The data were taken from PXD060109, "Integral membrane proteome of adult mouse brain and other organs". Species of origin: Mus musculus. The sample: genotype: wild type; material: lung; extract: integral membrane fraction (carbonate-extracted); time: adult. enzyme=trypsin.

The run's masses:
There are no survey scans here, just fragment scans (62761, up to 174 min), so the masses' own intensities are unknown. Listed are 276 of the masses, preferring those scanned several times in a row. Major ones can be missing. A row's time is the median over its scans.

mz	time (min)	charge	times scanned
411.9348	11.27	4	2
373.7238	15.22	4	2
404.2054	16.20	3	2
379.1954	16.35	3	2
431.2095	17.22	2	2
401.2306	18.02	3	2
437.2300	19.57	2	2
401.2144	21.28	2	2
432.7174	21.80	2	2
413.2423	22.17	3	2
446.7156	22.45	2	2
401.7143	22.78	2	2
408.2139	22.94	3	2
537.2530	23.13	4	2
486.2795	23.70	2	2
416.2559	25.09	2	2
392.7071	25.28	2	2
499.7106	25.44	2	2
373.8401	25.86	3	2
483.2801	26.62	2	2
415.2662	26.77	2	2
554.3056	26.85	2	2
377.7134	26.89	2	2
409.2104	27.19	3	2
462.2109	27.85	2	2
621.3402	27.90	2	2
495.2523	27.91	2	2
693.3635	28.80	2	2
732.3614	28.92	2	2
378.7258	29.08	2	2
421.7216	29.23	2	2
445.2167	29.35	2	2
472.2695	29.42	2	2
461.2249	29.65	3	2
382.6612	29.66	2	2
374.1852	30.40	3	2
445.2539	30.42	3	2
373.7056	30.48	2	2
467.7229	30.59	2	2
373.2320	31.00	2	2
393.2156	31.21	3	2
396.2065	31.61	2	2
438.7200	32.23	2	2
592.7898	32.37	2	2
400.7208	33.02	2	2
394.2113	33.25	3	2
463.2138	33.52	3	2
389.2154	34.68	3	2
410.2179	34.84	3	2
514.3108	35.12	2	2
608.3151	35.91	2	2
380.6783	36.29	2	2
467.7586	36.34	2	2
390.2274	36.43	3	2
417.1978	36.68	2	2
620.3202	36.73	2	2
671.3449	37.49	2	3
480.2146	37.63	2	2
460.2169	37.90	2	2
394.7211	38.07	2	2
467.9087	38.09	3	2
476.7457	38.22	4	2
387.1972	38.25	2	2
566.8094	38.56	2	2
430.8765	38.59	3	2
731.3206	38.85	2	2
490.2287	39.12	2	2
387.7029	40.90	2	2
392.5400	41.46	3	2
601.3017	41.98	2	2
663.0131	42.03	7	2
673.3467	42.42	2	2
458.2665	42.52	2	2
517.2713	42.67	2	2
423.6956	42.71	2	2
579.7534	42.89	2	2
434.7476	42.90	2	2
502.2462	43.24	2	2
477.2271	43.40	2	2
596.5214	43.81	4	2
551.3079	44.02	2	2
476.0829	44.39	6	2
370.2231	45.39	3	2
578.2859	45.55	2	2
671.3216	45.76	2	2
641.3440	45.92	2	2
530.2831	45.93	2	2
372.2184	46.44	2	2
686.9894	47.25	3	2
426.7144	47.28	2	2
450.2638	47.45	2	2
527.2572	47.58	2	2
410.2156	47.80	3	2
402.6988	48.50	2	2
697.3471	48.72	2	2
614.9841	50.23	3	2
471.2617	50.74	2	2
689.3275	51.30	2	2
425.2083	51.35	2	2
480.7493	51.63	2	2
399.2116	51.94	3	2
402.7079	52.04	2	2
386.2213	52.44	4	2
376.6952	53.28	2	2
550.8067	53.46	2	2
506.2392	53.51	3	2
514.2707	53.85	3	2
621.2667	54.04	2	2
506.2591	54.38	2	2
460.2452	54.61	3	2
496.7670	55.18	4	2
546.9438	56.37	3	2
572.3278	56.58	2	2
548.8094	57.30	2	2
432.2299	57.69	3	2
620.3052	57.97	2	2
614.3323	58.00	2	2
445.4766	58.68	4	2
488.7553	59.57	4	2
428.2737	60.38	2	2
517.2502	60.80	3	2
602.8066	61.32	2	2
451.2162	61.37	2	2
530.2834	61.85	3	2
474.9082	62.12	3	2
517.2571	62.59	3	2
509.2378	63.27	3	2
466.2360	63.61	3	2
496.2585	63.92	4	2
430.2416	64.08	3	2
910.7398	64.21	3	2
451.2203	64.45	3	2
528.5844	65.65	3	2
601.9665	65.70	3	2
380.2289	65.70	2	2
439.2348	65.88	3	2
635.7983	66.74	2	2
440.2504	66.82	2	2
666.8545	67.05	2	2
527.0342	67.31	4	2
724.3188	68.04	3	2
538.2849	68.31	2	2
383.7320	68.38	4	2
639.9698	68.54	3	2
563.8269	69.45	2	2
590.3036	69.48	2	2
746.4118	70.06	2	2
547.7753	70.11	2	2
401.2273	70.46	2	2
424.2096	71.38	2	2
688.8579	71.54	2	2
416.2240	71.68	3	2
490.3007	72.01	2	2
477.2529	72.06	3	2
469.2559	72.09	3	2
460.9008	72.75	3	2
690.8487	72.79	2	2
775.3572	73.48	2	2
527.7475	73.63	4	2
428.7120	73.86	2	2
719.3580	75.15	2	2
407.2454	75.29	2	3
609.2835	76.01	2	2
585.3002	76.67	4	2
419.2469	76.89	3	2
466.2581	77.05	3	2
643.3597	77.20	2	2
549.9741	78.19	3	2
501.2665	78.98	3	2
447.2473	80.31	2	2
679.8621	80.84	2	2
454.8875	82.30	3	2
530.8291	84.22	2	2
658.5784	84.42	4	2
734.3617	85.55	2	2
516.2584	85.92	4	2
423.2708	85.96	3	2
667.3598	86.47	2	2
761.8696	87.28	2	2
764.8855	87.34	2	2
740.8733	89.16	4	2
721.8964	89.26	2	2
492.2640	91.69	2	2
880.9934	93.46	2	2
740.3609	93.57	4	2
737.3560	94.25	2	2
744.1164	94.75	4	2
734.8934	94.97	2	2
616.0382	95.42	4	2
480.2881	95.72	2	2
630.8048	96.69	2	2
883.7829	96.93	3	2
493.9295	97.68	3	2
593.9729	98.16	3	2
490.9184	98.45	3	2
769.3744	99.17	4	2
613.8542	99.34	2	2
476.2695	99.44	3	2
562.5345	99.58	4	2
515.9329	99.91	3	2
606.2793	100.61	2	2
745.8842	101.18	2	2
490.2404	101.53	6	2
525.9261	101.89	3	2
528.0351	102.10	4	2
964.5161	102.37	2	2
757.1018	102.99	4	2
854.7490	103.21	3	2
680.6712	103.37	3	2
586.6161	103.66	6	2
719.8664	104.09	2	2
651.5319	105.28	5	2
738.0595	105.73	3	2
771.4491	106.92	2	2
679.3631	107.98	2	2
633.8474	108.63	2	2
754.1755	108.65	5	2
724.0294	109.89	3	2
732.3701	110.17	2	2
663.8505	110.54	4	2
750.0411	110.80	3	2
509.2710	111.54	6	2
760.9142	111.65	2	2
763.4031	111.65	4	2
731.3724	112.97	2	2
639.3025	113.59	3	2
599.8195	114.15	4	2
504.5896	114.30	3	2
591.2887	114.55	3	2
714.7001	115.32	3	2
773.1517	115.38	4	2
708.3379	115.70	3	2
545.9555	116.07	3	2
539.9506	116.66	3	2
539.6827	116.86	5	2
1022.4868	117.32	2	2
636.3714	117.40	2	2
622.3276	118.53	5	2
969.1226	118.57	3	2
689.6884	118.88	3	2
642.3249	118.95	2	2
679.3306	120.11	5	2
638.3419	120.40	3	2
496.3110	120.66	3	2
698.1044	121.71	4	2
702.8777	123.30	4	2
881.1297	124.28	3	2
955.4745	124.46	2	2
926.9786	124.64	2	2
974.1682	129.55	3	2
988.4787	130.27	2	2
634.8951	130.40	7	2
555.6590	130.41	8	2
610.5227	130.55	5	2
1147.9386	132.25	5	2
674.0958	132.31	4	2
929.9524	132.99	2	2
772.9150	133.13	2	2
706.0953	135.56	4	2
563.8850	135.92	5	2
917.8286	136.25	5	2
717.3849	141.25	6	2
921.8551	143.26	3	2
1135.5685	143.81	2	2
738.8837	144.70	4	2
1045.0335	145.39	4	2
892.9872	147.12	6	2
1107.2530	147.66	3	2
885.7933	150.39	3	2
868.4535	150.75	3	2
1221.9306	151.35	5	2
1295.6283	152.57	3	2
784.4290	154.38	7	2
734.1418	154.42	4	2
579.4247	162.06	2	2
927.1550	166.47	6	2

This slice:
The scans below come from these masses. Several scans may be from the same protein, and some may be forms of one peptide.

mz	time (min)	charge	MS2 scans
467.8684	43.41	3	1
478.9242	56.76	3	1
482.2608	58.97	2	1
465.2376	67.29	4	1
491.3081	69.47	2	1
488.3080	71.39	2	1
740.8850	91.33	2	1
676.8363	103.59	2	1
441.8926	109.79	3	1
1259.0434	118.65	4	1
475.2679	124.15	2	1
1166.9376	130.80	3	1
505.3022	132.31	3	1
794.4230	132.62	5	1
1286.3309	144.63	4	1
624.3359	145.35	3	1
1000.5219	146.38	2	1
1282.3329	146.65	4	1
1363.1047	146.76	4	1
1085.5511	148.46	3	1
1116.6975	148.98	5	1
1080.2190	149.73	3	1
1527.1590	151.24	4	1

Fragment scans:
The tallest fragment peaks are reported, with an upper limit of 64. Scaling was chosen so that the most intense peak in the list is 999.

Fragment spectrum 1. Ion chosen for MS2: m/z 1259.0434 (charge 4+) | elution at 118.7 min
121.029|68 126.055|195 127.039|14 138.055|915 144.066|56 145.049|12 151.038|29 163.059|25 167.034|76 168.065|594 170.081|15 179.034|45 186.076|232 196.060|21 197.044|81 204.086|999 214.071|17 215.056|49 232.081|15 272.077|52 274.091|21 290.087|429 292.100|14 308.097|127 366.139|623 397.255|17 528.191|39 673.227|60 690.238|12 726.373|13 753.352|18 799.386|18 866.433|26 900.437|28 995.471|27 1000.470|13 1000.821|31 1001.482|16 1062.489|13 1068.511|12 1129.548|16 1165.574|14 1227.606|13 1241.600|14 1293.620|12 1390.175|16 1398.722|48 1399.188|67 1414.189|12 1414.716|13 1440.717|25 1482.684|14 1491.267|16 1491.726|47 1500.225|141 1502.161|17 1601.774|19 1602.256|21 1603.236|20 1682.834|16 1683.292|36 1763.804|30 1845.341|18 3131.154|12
Leading candidate: GDTHTQILEGLQFNLTQTSEADIHK with an N-glycan of about 2237 Da, composition not settled (very likely)
Interpreted peaks: oxonium HexNAc fragment at 138.055, oxonium HexNAc fragment at 144.066, oxonium HexNAc-2H2O at 168.065, oxonium HexNAc-H2O at 186.076, oxonium HexNAc at 204.086, oxonium NeuGc-H2O at 290.087, oxonium NeuGc at 308.097, oxonium HexHexNAc at 366.139, y3 at 397.255, oxonium Hex2HexNAc at 528.191, b7 at 753.352, y7 at 799.386, b8 at 866.433, y8 at 900.437, b9 at 995.471, y10 at 1129.548, b11 at 1165.574, b12 at 1293.620, b13 at 1440.717, Y1(2+) at 1500.225, Y2(2+) at 1601.774, Y4(2+) at 1763.804

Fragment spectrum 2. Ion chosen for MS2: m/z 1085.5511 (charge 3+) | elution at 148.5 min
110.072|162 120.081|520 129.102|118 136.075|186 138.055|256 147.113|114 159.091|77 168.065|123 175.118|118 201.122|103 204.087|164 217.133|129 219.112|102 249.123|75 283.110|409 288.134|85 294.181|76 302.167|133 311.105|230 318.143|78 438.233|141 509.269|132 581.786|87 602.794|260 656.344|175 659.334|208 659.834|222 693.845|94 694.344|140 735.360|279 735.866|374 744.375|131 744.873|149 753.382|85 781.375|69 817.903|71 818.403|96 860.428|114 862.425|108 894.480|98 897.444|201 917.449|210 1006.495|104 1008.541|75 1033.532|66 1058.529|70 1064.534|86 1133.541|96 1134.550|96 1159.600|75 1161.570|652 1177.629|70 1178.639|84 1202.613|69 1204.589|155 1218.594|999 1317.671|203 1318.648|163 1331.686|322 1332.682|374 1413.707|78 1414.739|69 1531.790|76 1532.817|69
Leading candidate: M[Oxidation]YPFQIHSIALSTFASLIGPFGGFFASGFK (near certain)
Interpreted peaks: Imm-H at 110.072, Imm-F at 120.081, y1-H2O at 129.102, Imm-Y at 136.075, y1 at 147.113, internal SI at 201.122, internal FA at 219.112, internal TF at 249.123, a2 at 283.110, y2 at 294.181, b2 at 311.105, y4 at 438.233, y5 at 509.269, b10(2+) at 602.794, y6 at 656.344, b11(2+) at 659.334, b11(2+) M+1 at 659.834, b12-H2O(2+) at 693.845, b12-NH3(2+) at 694.344, b13-H2O(2+) at 744.375, b13-H2O(2+) M+1 at 744.873, b13(2+) at 753.382, b14-H2O(2+) at 817.903, b14-NH3(2+) at 818.403, y8 at 860.428, b15(2+) at 862.425, y9 at 917.449, b9 at 1133.541, b9 M+1 at 1134.550, y11 at 1161.570, b10 at 1204.589, y12 at 1218.594, b11 at 1317.671, y13 at 1331.686, y13 M+1 at 1332.682, y15 at 1531.790

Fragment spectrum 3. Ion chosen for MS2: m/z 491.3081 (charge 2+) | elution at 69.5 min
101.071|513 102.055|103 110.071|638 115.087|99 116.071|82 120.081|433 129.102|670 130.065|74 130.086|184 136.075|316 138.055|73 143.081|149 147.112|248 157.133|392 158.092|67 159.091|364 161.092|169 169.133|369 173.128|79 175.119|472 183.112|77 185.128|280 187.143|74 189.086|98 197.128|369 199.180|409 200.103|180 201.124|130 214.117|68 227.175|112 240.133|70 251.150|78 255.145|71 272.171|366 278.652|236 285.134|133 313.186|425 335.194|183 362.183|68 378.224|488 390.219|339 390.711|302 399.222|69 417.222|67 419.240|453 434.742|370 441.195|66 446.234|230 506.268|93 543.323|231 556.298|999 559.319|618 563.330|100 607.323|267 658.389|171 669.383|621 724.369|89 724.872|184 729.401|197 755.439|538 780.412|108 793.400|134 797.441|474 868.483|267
Leading candidate: IIPVIGQGGK (near certain)
Interpreted peaks: Imm-Q at 101.071, y1-H2O at 129.102, y1-NH3 at 130.086, y1 at 147.112, a2 at 199.180, b2 at 227.175, y8(2+) at 378.224, y5 at 446.234, y6 at 559.319, y7 at 658.389, y8 at 755.439
Likely also present: LAQIHFPR/2 at m/z 491.29, with y1 at 175.119, b2 at 185.128, y2 at 272.171, b3 at 313.186, y3 at 419.240, y4 at 556.298, b5 at 563.330, y5 at 669.383, y6 at 797.441

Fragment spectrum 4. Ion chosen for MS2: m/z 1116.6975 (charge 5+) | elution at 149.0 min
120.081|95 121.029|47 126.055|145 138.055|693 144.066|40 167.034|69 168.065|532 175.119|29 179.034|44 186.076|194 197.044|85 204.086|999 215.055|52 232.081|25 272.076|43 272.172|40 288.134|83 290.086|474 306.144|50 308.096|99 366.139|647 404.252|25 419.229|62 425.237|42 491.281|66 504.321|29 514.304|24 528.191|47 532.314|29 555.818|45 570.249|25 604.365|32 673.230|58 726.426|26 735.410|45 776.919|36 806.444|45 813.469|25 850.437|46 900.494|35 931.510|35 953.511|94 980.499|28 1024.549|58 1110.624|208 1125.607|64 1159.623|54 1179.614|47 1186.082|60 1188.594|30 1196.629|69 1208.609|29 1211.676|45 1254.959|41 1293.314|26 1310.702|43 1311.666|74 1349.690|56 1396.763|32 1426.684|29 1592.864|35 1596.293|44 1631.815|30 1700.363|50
Leading candidate: unassigned

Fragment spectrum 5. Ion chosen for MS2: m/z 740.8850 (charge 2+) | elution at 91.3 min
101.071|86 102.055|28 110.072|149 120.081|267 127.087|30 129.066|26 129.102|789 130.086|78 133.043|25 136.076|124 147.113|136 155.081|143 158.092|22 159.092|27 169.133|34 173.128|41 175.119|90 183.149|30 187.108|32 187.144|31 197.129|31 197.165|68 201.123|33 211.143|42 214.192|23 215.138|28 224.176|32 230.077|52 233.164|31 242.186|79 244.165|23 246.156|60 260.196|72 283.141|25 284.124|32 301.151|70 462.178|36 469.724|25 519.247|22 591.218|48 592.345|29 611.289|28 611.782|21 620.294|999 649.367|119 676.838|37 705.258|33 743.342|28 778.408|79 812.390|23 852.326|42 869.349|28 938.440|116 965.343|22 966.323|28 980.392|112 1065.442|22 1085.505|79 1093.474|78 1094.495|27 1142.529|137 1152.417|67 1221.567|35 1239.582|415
Leading candidate: KIPGFC[Carbamidomethyl]EGGFQIK (near certain)
Interpreted peaks: Imm-Q at 101.071, Imm-E at 102.055, Imm-F at 120.081, internal PG-CO at 127.087, y1-H2O at 129.102, y1-NH3 at 130.086, Imm-C(cam) at 133.043, y1 at 147.113, internal PG at 155.081, internal IP-CO at 183.149, internal IP at 211.143, a2 at 214.192, b2-H2O at 224.176, b2 at 242.186, y2 at 260.196, internal PGFC[Carbamidomethyl] at 462.178, y8(2+) at 469.724, internal PGFC[Carbamidomethyl]E at 591.218, y5 at 592.345, b11(2+) at 611.289, y11-NH3(2+) at 611.782, y11(2+) at 620.294, y6 at 649.367, y12(2+) at 676.838, y7 at 778.408, y8 at 938.440, y9 at 1085.505, y10 at 1142.529, b11 at 1221.567, y11 at 1239.582

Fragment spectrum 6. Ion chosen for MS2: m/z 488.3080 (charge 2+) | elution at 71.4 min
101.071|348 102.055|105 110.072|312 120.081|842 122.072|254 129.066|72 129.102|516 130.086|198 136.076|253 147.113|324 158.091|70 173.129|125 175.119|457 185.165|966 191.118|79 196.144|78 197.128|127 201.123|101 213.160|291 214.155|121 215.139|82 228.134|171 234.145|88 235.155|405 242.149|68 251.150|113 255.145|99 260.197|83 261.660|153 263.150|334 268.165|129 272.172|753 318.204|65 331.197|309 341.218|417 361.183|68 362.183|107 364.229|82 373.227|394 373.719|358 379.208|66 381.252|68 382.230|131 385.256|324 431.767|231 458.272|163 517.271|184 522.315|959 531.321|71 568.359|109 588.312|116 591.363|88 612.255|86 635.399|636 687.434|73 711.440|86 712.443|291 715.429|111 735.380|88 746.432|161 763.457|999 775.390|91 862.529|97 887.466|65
Leading candidate: LVQIHIPR (near certain)
Interpreted peaks: Imm-Q at 101.071, Imm-H at 110.072, y1-NH3 at 158.091, y1 at 175.119, a2 at 185.165, b2 at 213.160, internal QI-CO at 214.155, internal VQ at 228.134, internal QI at 242.149, internal IH at 251.150, y2-NH3 at 255.145, y4(2+) at 261.660, y2 at 272.172, y5(2+) at 318.204, b3 at 341.218, y6-NH3(2+) at 373.719, internal QIH at 379.208, y6(2+) at 382.230, y3 at 385.256, y7(2+) at 431.767, y4 at 522.315, b5 at 591.363, y5 at 635.399, y6-NH3 at 746.432, y6 at 763.457, y7 at 862.529

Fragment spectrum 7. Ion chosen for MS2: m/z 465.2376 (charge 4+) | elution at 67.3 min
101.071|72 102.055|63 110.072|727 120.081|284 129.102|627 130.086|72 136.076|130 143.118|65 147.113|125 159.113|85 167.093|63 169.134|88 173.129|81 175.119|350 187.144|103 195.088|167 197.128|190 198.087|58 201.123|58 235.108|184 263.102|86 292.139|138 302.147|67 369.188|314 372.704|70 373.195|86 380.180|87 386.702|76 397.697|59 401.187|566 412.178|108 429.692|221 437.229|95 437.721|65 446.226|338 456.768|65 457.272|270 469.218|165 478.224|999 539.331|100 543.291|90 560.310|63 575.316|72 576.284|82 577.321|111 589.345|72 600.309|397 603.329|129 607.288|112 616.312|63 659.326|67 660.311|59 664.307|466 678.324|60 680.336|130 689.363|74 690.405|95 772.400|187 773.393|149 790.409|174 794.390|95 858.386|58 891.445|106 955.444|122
Leading candidate: IKDFANTIPGHGGIM[Oxidation]DR (near certain)
Interpreted peaks: Imm-H at 110.072, Imm-F at 120.081, internal GH-CO at 167.093, y1 at 175.119, internal GH at 195.088, internal DF-CO at 235.108, internal DF at 263.102, internal PGH at 292.139, y7-CH4SO(2+) at 369.188, b7-H2O(2+) at 386.702, y8-CH4SO(2+) at 397.697, y7(2+) at 401.187, y8(2+) at 429.692, y9-CH4SO(2+) at 446.226, y9-H2O(2+) at 469.218, y9(2+) at 478.224, y5-CH4SO at 543.291, b5 at 575.316, y11-H2O(2+) at 576.284, y6-CH4SO at 600.309, y5 at 607.288, y6 at 664.307, b6 at 689.363, b7-H2O at 772.400, b7-NH3 at 773.393, b7 at 790.409, y8-CH4SO at 794.390, y8 at 858.386, y9-CH4SO at 891.445, y9 at 955.444

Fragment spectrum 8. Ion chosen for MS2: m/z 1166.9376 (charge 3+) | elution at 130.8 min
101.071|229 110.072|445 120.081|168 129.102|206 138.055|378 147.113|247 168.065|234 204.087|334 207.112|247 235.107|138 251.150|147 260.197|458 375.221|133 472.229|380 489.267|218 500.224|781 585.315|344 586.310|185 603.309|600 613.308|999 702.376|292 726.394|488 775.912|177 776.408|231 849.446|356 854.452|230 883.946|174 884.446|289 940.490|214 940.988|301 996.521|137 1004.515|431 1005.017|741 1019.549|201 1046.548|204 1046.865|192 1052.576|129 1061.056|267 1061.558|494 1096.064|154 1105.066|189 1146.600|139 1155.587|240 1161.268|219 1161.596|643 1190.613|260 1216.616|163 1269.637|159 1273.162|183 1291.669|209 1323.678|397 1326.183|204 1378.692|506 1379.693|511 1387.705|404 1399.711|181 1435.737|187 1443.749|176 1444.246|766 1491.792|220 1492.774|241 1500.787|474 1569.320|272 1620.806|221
Leading candidate: SFQHLLQTLNRPDSELQLSTGNGLFVNNDLK (near certain)
Interpreted peaks: Imm-Q at 101.071, Imm-H at 110.072, Imm-F at 120.081, y1-H2O at 129.102, y1 at 147.113, a2 at 207.112, b2 at 235.107, internal HL at 251.150, y2 at 260.197, y3 at 375.221, a4 at 472.229, y4 at 489.267, b4 at 500.224, a5 at 585.315, y5 at 603.309, b5 at 613.308, y6 at 702.376, b6 at 726.394, b13(2+) at 775.912, b13(2+) M+1 at 776.408, y7 at 849.446, b7 at 854.452, b15(2+) at 883.946, b15(2+) M+1 at 884.446, b16(2+) at 940.490, b16(2+) M+1 at 940.988, b17(2+) at 1004.515, b17(2+) M+1 at 1005.017, y9 at 1019.549, b18(2+) at 1061.056, b18(2+) M+1 at 1061.558, b19-NH3(2+) at 1096.064, prec-NH3(3+) at 1161.268, prec-NH3(3+) M+1 at 1161.596, y11 at 1190.613, y12 at 1291.669, y13 at 1378.692, y13 M+1 at 1379.693, y26(2+) at 1443.749, y14 at 1491.792, b14-NH3 at 1620.806

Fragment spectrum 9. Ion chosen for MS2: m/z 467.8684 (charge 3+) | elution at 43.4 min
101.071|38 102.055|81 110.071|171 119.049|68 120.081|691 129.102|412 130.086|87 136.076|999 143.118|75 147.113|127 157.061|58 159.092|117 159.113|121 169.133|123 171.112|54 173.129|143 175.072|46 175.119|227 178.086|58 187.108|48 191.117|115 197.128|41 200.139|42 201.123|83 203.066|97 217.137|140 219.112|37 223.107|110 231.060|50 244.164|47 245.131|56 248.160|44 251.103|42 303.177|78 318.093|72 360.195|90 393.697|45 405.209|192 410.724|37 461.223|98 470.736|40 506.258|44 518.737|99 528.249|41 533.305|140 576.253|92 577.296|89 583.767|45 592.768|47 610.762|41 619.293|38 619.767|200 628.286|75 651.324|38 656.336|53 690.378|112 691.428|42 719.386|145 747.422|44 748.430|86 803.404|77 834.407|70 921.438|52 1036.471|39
Leading candidate: YSDDSDWKTER (near certain)
Interpreted peaks: Imm-E at 102.055, Imm-Y at 136.076, Imm-W at 159.092, y1 at 175.119, a2 at 223.107, b2 at 251.103, internal SDD at 318.093, y5(2+) at 360.195, y3 at 405.209, y7(2+) at 461.223, y8(2+) at 518.737, y4 at 533.305, y9(2+) at 576.253, y10-H2O(2+) at 610.762, y10(2+) at 619.767, y5 at 719.386, y6 at 834.407, y7 at 921.438, y8 at 1036.471

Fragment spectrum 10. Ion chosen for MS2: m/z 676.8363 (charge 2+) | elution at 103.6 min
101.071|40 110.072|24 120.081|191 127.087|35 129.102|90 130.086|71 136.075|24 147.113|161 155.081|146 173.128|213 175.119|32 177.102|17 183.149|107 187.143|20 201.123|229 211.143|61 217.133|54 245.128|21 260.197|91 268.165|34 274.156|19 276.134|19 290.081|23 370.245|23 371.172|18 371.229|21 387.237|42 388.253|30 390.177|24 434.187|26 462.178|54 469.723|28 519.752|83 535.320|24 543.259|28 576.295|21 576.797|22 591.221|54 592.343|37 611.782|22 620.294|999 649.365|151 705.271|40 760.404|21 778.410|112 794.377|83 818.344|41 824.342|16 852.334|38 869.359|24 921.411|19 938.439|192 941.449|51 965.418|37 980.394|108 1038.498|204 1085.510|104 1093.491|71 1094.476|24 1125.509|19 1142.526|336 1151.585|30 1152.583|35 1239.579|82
Relative to scan 5, the neutral mass is about 128.10 Da lighter. Shared peaks include that scan's y6, y7, y8, y8(2+), y9, y10, y11 and y11(2+).
Leading candidate: IPGFC[Carbamidomethyl]EGGFQIK (near certain)
Interpreted peaks: Imm-Q at 101.071, Imm-F at 120.081, internal PG-CO at 127.087, y1-H2O at 129.102, y1-NH3 at 130.086, y1 at 147.113, internal PG at 155.081, a2 at 183.149, b2 at 211.143, y2 at 260.197, b3 at 268.165, internal FQ at 276.134, internal C[Carbamidomethyl]E at 290.081, y3-H2O at 370.245, y3-NH3 at 371.229, y3 at 388.253, internal GGFQ at 390.177, internal PGFC[Carbamidomethyl] at 462.178, y8(2+) at 469.723, y4 at 535.320, y9(2+) at 543.259, internal PGFC[Carbamidomethyl]E at 591.221, y5 at 592.343, y11-NH3(2+) at 611.782, y11(2+) at 620.294, y6 at 649.365, y7-H2O at 760.404, y7 at 778.410, b8 at 818.344, y8-NH3 at 921.411, y8 at 938.439, b9 at 965.418, y9 at 1085.510, y10-NH3 at 1125.509, y10 at 1142.526, y11 at 1239.579
Likely also present: TVLPFSQEFQR/2 at m/z 676.35, with y1 at 175.119, b2 at 201.123, y6 at 794.377, y7 at 941.449, y8 at 1038.498, y9 at 1151.585

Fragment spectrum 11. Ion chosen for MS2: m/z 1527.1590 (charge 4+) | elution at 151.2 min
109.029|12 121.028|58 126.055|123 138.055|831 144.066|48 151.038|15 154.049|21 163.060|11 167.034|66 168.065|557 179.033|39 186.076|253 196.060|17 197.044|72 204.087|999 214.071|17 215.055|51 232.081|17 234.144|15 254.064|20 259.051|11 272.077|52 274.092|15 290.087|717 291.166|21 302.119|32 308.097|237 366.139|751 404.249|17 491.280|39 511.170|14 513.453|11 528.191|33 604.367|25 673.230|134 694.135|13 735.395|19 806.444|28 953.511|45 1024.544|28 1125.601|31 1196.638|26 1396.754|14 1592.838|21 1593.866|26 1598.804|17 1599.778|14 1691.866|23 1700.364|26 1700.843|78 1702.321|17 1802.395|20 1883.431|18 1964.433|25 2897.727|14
Leading candidate: ELVHQSN[Glycan:HexNAc5Hex6NeuGc3]TSNIFFSPVSIATAFAMLSLGSK (very likely)
Interpreted peaks: oxonium HexNAc fragment at 138.055, oxonium HexNAc fragment at 144.066, oxonium HexNAc-2H2O at 168.065, oxonium HexNAc-H2O at 186.076, oxonium HexNAc at 204.087, y2 at 234.144, oxonium NeuGc-H2O at 290.087, y3 at 291.166, oxonium NeuGc at 308.097, oxonium HexHexNAc at 366.139, y4 at 404.249, y5 at 491.280, oxonium Hex2HexNAc at 528.191, y6 at 604.367, y7 at 735.395, y8 at 806.444, y9 at 953.511, y10 at 1024.544, y11 at 1125.601, y12 at 1196.638, y14 at 1396.754, Y0(2+) at 1598.804, Y1(2+) at 1700.364

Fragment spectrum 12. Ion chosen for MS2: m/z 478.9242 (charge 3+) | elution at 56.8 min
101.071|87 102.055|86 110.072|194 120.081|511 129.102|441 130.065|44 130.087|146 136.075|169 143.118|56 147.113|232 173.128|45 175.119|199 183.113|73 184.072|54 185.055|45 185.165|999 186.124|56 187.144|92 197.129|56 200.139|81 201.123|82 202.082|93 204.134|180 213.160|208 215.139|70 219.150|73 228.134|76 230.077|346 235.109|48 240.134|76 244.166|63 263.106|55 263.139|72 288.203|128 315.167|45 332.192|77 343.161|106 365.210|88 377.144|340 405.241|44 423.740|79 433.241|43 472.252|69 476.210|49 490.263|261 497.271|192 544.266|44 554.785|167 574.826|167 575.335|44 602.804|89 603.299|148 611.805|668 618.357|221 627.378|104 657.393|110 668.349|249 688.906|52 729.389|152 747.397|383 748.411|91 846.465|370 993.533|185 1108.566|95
Leading candidate: VINDFVEKGTQGK (near certain)
Interpreted peaks: Imm-Q at 101.071, Imm-E at 102.055, Imm-F at 120.081, y1-H2O at 129.102, y1-NH3 at 130.087, y1 at 147.113, a2 at 185.165, y2-H2O at 186.124, internal IN-CO at 200.139, internal ND-CO at 202.082, y2 at 204.134, b2 at 213.160, internal IN at 228.134, internal ND at 230.077, y3-NH3 at 315.167, y3 at 332.192, internal IND at 343.161, internal NDF at 377.144, y8(2+) at 423.740, y4 at 433.241, y5-H2O at 472.252, internal NDFV at 476.210, y5 at 490.263, y9(2+) at 497.271, y10(2+) at 554.785, y11-H2O(2+) at 602.804, y11-NH3(2+) at 603.299, y11(2+) at 611.805, y6 at 618.357, y12(2+) at 668.349, y7-H2O at 729.389, y7 at 747.397, y8 at 846.465, y9 at 993.533, y10 at 1108.566

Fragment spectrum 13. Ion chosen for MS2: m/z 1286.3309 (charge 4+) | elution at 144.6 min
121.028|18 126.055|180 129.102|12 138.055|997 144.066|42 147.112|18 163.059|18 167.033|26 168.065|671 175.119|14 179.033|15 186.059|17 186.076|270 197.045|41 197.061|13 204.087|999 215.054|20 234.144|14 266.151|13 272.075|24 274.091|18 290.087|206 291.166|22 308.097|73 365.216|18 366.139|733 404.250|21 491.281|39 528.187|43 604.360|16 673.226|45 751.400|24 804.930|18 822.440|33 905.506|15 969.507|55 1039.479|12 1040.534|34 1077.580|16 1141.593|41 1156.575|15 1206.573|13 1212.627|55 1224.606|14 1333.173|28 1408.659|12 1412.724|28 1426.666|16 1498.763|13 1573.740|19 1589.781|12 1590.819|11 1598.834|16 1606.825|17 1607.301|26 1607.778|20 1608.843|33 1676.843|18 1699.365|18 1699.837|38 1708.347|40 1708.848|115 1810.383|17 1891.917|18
Leading candidate: ELVHQSN[Glycan:HexNAc4Hex5NeuGc1]TSNIFFSPVSIATAFAM[Oxidation]LSLGSK (very likely)
Interpreted peaks: y1-H2O at 129.102, oxonium HexNAc fragment at 138.055, oxonium HexNAc fragment at 144.066, y1 at 147.112, oxonium HexNAc-2H2O at 168.065, oxonium HexNAc-H2O at 186.076, oxonium HexNAc at 204.087, y2 at 234.144, oxonium NeuGc-H2O at 290.087, y3 at 291.166, oxonium NeuGc at 308.097, oxonium HexHexNAc at 366.139, y4 at 404.250, y5 at 491.281, oxonium Hex2HexNAc at 528.187, y6 at 604.360, y7 at 751.400, y16(2+) at 804.930, y8 at 822.440, y9-CH4SO at 905.506, y9 at 969.507, y10 at 1040.534, y11 at 1141.593, b11-NH3 at 1206.573, y12 at 1212.627, y14 at 1412.724, Y0(2+) at 1606.825, y16 at 1608.843, Y1(2+) at 1708.347, Y1(2+) M+1 at 1708.848

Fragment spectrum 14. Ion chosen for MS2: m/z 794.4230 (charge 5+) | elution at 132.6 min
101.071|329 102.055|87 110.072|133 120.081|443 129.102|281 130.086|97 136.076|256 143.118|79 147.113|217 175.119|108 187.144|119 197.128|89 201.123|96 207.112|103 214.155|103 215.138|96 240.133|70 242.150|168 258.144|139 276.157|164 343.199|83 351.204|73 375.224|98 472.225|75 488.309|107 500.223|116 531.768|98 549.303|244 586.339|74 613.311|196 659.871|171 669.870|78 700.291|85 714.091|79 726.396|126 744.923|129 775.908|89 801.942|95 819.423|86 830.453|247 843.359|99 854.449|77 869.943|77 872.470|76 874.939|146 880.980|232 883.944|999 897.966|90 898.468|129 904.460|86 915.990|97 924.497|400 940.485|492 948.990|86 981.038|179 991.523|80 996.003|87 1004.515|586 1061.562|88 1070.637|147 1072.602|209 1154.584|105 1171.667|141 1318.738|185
Compared with scan 8, this peptide measures about 469.29 Da heavier. Shared peaks include that scan's b5, b6, b7, b13(2+), b15(2+), b16(2+), b17(2+) and y1. Moved by the same mass: that scan's y5 to 1072.602 (y9 here), y6 to 1171.667 (y10 here), y7 to 1318.738 (y11 here).
Leading candidate: SFQHLLQTLNRPDSELQLSTGNGLFVNNDLKLVEK (near certain)
Interpreted peaks: Imm-Q at 101.071, Imm-E at 102.055, Imm-H at 110.072, Imm-F at 120.081, y1-H2O at 129.102, y1-NH3 at 130.086, y1 at 147.113, internal TL-CO at 187.144, internal TL-H2O at 197.128, internal LS at 201.123, a2 at 207.112, internal LQ-CO at 214.155, internal TL at 215.138, internal LQ at 242.150, y2-H2O at 258.144, y2 at 276.157, internal LQT at 343.199, y3 at 375.224, y4 at 488.309, b4 at 500.223, y10(2+) at 586.339, b5 at 613.311, y11(2+) at 659.871, b11(2+) at 669.870, b6 at 726.396, y13(2+) at 744.923, b13(2+) at 775.908, y14(2+) at 801.942, b14(2+) at 819.423, y15(2+) at 830.453, b7 at 854.449, y16-NH3(2+) at 872.470, b15-H2O(2+) at 874.939, y16(2+) at 880.980, b15(2+) at 883.944, y17-NH3(2+) at 915.990, y17(2+) at 924.497, b16(2+) at 940.485, y18(2+) at 981.038, b17-NH3(2+) at 996.003, b17(2+) at 1004.515, y9 at 1072.602, y10 at 1171.667, y11 at 1318.738

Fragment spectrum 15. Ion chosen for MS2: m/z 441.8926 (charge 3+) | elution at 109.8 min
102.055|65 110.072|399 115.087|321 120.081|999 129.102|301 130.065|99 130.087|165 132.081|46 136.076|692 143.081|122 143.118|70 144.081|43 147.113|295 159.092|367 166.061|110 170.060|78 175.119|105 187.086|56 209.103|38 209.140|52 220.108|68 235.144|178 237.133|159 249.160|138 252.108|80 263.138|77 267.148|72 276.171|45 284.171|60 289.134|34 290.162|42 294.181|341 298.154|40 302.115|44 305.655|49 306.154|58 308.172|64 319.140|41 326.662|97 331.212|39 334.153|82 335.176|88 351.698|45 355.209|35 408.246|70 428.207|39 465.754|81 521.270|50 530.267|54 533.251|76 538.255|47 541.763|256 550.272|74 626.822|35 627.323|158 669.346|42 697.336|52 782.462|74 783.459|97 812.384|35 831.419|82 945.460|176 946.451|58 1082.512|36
Leading candidate: AAVHNGFWFFK (near certain)
Interpreted peaks: Imm-H at 110.072, a2 at 115.087, Imm-F at 120.081, y1-H2O at 129.102, y1-NH3 at 130.087, b2 at 143.081, y1 at 147.113, Imm-W at 159.092, internal VH-CO at 209.140, internal VH at 237.133, internal HN at 252.108, y2-H2O at 276.171, y2 at 294.181, y4-NH3(2+) at 305.655, internal AVH at 308.172, internal NGF at 319.140, internal FW at 334.153, b6-NH3 at 533.251, y8(2+) at 541.763, b6 at 550.272, y10(2+) at 626.822, y4 at 627.323, a7 at 669.346, b7 at 697.336, y6 at 831.419, y7 at 945.460, y8 at 1082.512

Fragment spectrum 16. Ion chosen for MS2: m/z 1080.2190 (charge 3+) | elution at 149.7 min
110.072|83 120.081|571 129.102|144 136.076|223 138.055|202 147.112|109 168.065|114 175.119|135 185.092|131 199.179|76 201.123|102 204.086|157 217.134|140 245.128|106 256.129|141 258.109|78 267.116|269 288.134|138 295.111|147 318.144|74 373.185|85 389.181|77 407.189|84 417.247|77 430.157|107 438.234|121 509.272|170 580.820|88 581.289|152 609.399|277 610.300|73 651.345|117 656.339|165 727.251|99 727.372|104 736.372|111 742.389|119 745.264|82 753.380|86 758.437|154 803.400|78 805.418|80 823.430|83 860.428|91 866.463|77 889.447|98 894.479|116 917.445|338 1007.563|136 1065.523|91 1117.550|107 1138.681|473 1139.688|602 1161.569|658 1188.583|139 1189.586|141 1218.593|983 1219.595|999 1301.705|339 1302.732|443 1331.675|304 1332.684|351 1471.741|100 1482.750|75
Compared with scan 2, the neutral mass is about 16.00 Da lighter. The peaks in common include scan 2's y1, y4, y5, y6, y8, y11, y12 and y13. Moved by the same mass: that scan's b2 to 295.111, b9 to 1117.550, b10 to 1188.583.
Leading candidate: MYPFQIHSIALSTFASLIGPFGGFFASGFK (very likely)
Interpreted peaks: Imm-H at 110.072, Imm-F at 120.081, y1-H2O at 129.102, Imm-Y at 136.076, y1 at 147.112, internal SI at 201.123, internal PF-CO at 217.134, internal PF at 245.128, a2 at 267.116, b2 at 295.111, internal PFQ at 373.185, internal STFA at 407.189, y4 at 438.234, y5 at 509.272, y11(2+) at 581.289, y6 at 656.339, b13-H2O(2+) at 736.372, y7 at 803.400, y8 at 860.428, b9 at 1117.550, y11 at 1161.569, b10 at 1188.583, b10 M+1 at 1189.586, y12 at 1218.593, y12 M+1 at 1219.595, y13 at 1331.675, y13 M+1 at 1332.684, b13-H2O at 1471.741

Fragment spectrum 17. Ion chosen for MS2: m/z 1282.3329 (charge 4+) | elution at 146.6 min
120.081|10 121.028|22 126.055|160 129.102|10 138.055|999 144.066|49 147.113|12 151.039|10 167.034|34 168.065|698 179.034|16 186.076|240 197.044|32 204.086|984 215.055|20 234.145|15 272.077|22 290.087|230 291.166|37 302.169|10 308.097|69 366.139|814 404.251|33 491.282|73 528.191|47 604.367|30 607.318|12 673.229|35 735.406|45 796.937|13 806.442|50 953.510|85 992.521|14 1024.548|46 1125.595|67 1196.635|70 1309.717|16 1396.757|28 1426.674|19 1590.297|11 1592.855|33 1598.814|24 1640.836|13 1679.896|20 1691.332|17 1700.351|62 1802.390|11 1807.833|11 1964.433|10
Leading candidate: ELVHQSN[Glycan:HexNAc4Hex5NeuGc1]TSNIFFSPVSIATAFAMLSLGSK (very likely)
Interpreted peaks: Imm-F at 120.081, y1-H2O at 129.102, oxonium HexNAc fragment at 138.055, oxonium HexNAc fragment at 144.066, y1 at 147.113, oxonium HexNAc-2H2O at 168.065, oxonium HexNAc-H2O at 186.076, oxonium HexNAc at 204.086, y2 at 234.145, oxonium NeuGc-H2O at 290.087, y3 at 291.166, oxonium NeuGc at 308.097, oxonium HexHexNAc at 366.139, y4 at 404.251, y5 at 491.282, oxonium Hex2HexNAc at 528.191, y6 at 604.367, b5 at 607.318, y7 at 735.406, y16(2+) at 796.937, y8 at 806.442, y9 at 953.510, y10 at 1024.548, y11 at 1125.595, y12 at 1196.635, y13 at 1309.717, y14 at 1396.757, y16 at 1592.855, Y0(2+) at 1598.814, y17 at 1679.896, Y1(2+) at 1700.351

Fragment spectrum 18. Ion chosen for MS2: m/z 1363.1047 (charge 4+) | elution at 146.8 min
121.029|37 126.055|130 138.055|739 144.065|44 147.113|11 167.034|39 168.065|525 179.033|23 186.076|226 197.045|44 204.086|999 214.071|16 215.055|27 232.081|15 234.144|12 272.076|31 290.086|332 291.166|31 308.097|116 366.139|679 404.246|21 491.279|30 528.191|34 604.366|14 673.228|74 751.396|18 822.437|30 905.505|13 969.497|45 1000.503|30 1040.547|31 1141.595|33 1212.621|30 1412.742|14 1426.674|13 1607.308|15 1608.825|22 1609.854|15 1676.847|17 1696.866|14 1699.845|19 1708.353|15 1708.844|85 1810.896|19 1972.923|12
Leading candidate: none found

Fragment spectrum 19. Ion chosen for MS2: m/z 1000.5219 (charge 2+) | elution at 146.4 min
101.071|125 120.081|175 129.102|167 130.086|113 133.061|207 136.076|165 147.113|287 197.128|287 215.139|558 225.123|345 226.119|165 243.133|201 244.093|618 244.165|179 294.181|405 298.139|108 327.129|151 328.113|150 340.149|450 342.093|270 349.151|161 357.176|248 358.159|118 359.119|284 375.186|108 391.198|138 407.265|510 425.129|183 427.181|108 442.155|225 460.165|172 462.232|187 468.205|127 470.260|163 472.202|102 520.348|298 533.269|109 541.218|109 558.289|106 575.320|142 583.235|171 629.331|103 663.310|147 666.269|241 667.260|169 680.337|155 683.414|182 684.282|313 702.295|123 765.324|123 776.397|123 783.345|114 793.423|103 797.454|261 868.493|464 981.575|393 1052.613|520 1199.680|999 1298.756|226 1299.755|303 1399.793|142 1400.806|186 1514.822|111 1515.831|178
Leading candidate: ELDQDTVFALANYILFK (near certain)
Interpreted peaks: Imm-Q at 101.071, Imm-F at 120.081, y1-H2O at 129.102, y1-NH3 at 130.086, Imm-Y at 136.076, y1 at 147.113, a2 at 215.139, b2-H2O at 225.123, b2 at 243.133, internal DQ at 244.093, y2 at 294.181, b3-H2O at 340.149, internal ANY at 349.151, internal LDQ at 357.176, b3 at 358.159, internal DQD at 359.119, internal NYI at 391.198, y3 at 407.265, internal DQDT at 460.165, internal LANY at 462.232, b4-H2O at 468.205, internal LDQD at 472.202, y4 at 520.348, b5-H2O at 583.235, y5 at 683.414, b6-H2O at 684.282, b6 at 702.295, b7-H2O at 783.345, y6 at 797.454, y7 at 868.493, y8 at 981.575, y9 at 1052.613, y10 at 1199.680, y11 at 1298.756, y11 M+1 at 1299.755, y12 at 1399.793, y12 M+1 at 1400.806, y13 at 1514.822, y13 M+1 at 1515.831

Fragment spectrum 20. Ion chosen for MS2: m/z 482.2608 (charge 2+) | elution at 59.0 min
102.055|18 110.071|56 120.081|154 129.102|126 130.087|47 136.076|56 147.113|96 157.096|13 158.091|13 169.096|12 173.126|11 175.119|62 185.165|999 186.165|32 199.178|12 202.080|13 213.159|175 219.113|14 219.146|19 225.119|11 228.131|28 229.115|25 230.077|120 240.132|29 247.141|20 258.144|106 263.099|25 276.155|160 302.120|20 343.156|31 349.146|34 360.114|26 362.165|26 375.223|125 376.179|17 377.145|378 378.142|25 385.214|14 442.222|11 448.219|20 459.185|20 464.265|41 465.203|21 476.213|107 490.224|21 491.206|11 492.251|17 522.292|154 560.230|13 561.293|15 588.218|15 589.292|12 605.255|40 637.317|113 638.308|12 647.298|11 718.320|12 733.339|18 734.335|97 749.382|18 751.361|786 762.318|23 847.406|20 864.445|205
Against scan 12, the neutral mass is about 471.24 Da lighter. Shared peaks include that scan's b2 and y1. Moved by the same mass: scan 12's y7 to 276.155 (y2 here), y8 to 375.223 (y3 here), y9 to 522.292 (y4 here), y10 to 637.317 (y5 here).
Leading candidate: VINDFVEK (near certain)
Interpreted peaks: Imm-E at 102.055, Imm-F at 120.081, y1-H2O at 129.102, y1-NH3 at 130.087, y1 at 147.113, a2 at 185.165, internal ND-CO at 202.080, b2 at 213.159, internal FV-CO at 219.146, internal VE at 229.115, internal ND at 230.077, internal FV at 247.141, y2-H2O at 258.144, y2 at 276.155, y3 at 375.223, internal NDF at 377.145, internal NDFV at 476.213, y4 at 522.292, b5 at 589.292, y5 at 637.317, y6-NH3 at 734.335, y6 at 751.361, y7 at 864.445

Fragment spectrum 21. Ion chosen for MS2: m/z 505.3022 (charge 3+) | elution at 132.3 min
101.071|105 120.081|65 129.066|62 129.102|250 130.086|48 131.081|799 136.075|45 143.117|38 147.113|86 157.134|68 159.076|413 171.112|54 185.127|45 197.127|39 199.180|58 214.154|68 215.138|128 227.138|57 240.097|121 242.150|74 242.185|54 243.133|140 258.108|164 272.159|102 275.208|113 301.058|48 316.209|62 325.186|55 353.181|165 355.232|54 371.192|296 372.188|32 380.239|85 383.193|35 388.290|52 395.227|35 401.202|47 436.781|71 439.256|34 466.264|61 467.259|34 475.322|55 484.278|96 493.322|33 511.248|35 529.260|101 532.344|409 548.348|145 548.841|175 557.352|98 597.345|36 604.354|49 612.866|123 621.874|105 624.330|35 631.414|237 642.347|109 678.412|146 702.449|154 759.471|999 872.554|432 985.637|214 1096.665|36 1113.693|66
Leading candidate: SALEQLLGAVGSLKK (near certain)
Interpreted peaks: Imm-Q at 101.071, internal GA at 129.066, y1-H2O at 129.102, y1-NH3 at 130.086, a2 at 131.081, internal LG-CO at 143.117, y1 at 147.113, internal AL-CO at 157.134, b2 at 159.076, internal LG at 171.112, internal AL at 185.127, internal QL-CO at 214.154, internal LE-CO at 215.138, internal EQ-H2O at 240.097, internal QL at 242.150, internal LK at 242.185, internal LE at 243.133, internal EQ at 258.108, b3 at 272.159, y2 at 275.208, y6(2+) at 316.209, internal LEQ-H2O at 353.181, internal QLL at 355.232, internal LEQ at 371.192, y8(2+) at 380.239, b4-H2O at 383.193, y3 at 388.290, b4 at 401.202, y9(2+) at 436.781, y4 at 475.322, internal LEQL at 484.278, y10(2+) at 493.322, b5-H2O at 511.248, b5 at 529.260, y5 at 532.344, y11-H2O(2+) at 548.348, y11-NH3(2+) at 548.841, y11(2+) at 557.352, y12-H2O(2+) at 612.866, y12(2+) at 621.874, b6-H2O at 624.330, y6 at 631.414, b6 at 642.347, y13(2+) at 678.412, y7 at 702.449, y8 at 759.471, y9 at 872.554, y10 at 985.637, y11-NH3 at 1096.665, y11 at 1113.693

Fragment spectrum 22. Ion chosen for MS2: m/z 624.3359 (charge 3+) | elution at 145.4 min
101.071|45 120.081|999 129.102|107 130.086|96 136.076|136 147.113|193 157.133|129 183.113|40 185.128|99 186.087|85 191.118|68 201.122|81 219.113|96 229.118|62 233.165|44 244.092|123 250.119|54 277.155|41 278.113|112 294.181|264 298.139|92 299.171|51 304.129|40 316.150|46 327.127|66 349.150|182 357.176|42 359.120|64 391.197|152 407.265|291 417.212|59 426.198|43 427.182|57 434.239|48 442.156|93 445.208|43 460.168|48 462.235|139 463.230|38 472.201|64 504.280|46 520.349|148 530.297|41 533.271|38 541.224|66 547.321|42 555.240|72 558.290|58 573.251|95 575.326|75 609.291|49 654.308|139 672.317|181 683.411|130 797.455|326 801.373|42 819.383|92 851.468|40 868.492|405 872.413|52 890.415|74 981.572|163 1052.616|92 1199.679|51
Relative to scan 19, this peptide measures about 129.04 Da lighter. The peaks in common include scan 19's y3, y4, y5, y6, y7, y8, y9 and y10. Shifted by that mass: scan 19's b3 to 229.118 (b2 here), b6 to 573.251 (b5 here).
Leading candidate: LDQDTVFALANYILFK (near certain)
Interpreted peaks: Imm-Q at 101.071, Imm-F at 120.081, y1-H2O at 129.102, y1-NH3 at 130.086, Imm-Y at 136.076, y1 at 147.113, internal AL-CO at 157.133, internal AL at 185.128, internal AN at 186.087, internal FA-CO at 191.118, a2 at 201.122, internal FA at 219.113, b2 at 229.118, internal DQ at 244.092, internal NY-CO at 250.119, y2-NH3 at 277.155, internal NY at 278.113, y2 at 294.181, internal DTV-H2O at 298.139, internal LAN at 299.171, internal DTV at 316.150, internal ANY at 349.150, b3 at 357.176, internal DQD at 359.120, internal NYI at 391.197, y3 at 407.265, internal DQDT at 460.168, internal LANY at 462.235, b4 at 472.201, internal NYIL at 504.280, y4 at 520.349, b5-H2O at 555.240, b5 at 573.251, b6-H2O at 654.308, b6 at 672.317, y5 at 683.411, y6 at 797.455, b7-H2O at 801.373, b7 at 819.383, y7-NH3 at 851.468, y7 at 868.492, b8-H2O at 872.413, y8 at 981.572, y9 at 1052.616, y10 at 1199.679

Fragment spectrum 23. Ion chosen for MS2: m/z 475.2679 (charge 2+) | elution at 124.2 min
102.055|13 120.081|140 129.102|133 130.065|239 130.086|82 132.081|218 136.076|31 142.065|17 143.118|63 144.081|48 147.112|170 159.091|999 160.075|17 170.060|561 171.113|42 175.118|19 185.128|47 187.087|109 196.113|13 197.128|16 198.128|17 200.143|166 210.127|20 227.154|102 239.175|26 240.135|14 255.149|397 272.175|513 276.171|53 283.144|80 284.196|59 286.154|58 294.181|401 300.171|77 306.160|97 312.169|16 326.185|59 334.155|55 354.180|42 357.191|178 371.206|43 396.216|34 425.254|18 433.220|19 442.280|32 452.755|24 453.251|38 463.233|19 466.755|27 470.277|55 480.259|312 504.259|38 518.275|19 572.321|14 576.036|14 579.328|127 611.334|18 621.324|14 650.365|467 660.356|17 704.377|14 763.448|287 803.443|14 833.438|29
Leading candidate: WLAVWFK (near certain)
Interpreted peaks: Imm-F at 120.081, y1-H2O at 129.102, y1-NH3 at 130.086, internal AV-CO at 143.118, y1 at 147.112, Imm-W at 159.091, internal AV at 171.113, internal LA at 185.128, a2 at 272.175, y2-H2O at 276.171, internal LAV at 284.196, internal VW at 286.154, y2 at 294.181, b2 at 300.171, internal WF-CO at 306.160, internal WF at 334.155, internal AVW at 357.191, b3 at 371.206, internal VWF at 433.220, a4 at 442.280, y3-NH3 at 463.233, prec-NH3(2+) at 466.755, b4 at 470.277, y3 at 480.259, internal AVWF at 504.259, y4 at 579.328, y5 at 650.365, y6 at 763.448

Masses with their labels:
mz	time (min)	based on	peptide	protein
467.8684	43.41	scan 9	YSDDSDWKTER	Tmem176b
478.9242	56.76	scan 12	VINDFVEKGTQGK	Serpina1b (or a close relative)
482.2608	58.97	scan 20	VINDFVEK	Serpina1b (or a close relative)
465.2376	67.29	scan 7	IKDFANTIPGHGGIM[Oxidation]DR	Cds2 (or a close relative)
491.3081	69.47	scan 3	IIPVIGQGGK	Pde8a
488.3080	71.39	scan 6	LVQIHIPR	Serpina1b
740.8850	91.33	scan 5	KIPGFC[Carbamidomethyl]EGGFQIK	Serinc3
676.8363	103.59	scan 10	IPGFC[Carbamidomethyl]EGGFQIK	Serinc3
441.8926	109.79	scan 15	AAVHNGFWFFK	Serinc3 (or a close relative)
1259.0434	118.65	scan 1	GDTHTQILEGLQFNLTQTSEADIHK plus an N-glycan near 2237 Da; its composition is open	Serpina1b (or a close relative)
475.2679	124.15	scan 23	WLAVWFK	Serinc3
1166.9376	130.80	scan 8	SFQHLLQTLNRPDSELQLSTGNGLFVNNDLK	Serpina1b (or a close relative)
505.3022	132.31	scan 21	SALEQLLGAVGSLKK	Tmem176b
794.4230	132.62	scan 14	SFQHLLQTLNRPDSELQLSTGNGLFVNNDLKLVEK	Serpina1b (or a close relative)
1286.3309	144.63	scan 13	ELVHQSN[Glycan:HexNAc4Hex5NeuGc1]TSNIFFSPVSIATAFAM[Oxidation]LSLGSK	Serpina1b (or a close relative)
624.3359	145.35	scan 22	LDQDTVFALANYILFK	Serpina1b (or a close relative)
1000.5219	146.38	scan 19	ELDQDTVFALANYILFK	Serpina1b
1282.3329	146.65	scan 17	ELVHQSN[Glycan:HexNAc4Hex5NeuGc1]TSNIFFSPVSIATAFAMLSLGSK	Serpina1b (or a close relative)
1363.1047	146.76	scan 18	unknown	-
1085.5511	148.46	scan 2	M[Oxidation]YPFQIHSIALSTFASLIGPFGGFFASGFK	Cds2
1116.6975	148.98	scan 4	unknown	-
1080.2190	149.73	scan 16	MYPFQIHSIALSTFASLIGPFGGFFASGFK	Cds2
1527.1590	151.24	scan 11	ELVHQSN[Glycan:HexNAc5Hex6NeuGc3]TSNIFFSPVSIATAFAMLSLGSK	Serpina1b (or a close relative)

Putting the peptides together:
- Scans 1, 6, 8, 11, 12, 13, 14, 17, 19, 20 and 22: 9 peptides of Alpha-1-antitrypsin 1-2 (Serpina1b, P22599). These scans cover residues 58-147, 174-186, 193-209 and 301-308 of its 413 residues. 7 of the peptides could also come from a close relative.
- Scans 2, 7 and 16: 2 peptides of Phosphatidate cytidylyltransferase 2 (Cds2, Q99L43). These scans cover residues 331-360 and 365-381 of its 444 residues. 1 of the peptides could also come from a close relative.
- Scans 5, 10, 15 and 23: 4 peptides of Serine incorporator 3 (Serinc3, Q9QZI9). These scans cover residues 67-79, 127-137 and 439-445 of its 472 residues. 1 of the peptides could also come from a close relative.
- Scans 9 and 21: 2 peptides of Transmembrane protein 176B (Tmem176b, Q9R1Q6). These scans cover residues 31-45 and 176-186 of its 263 residues.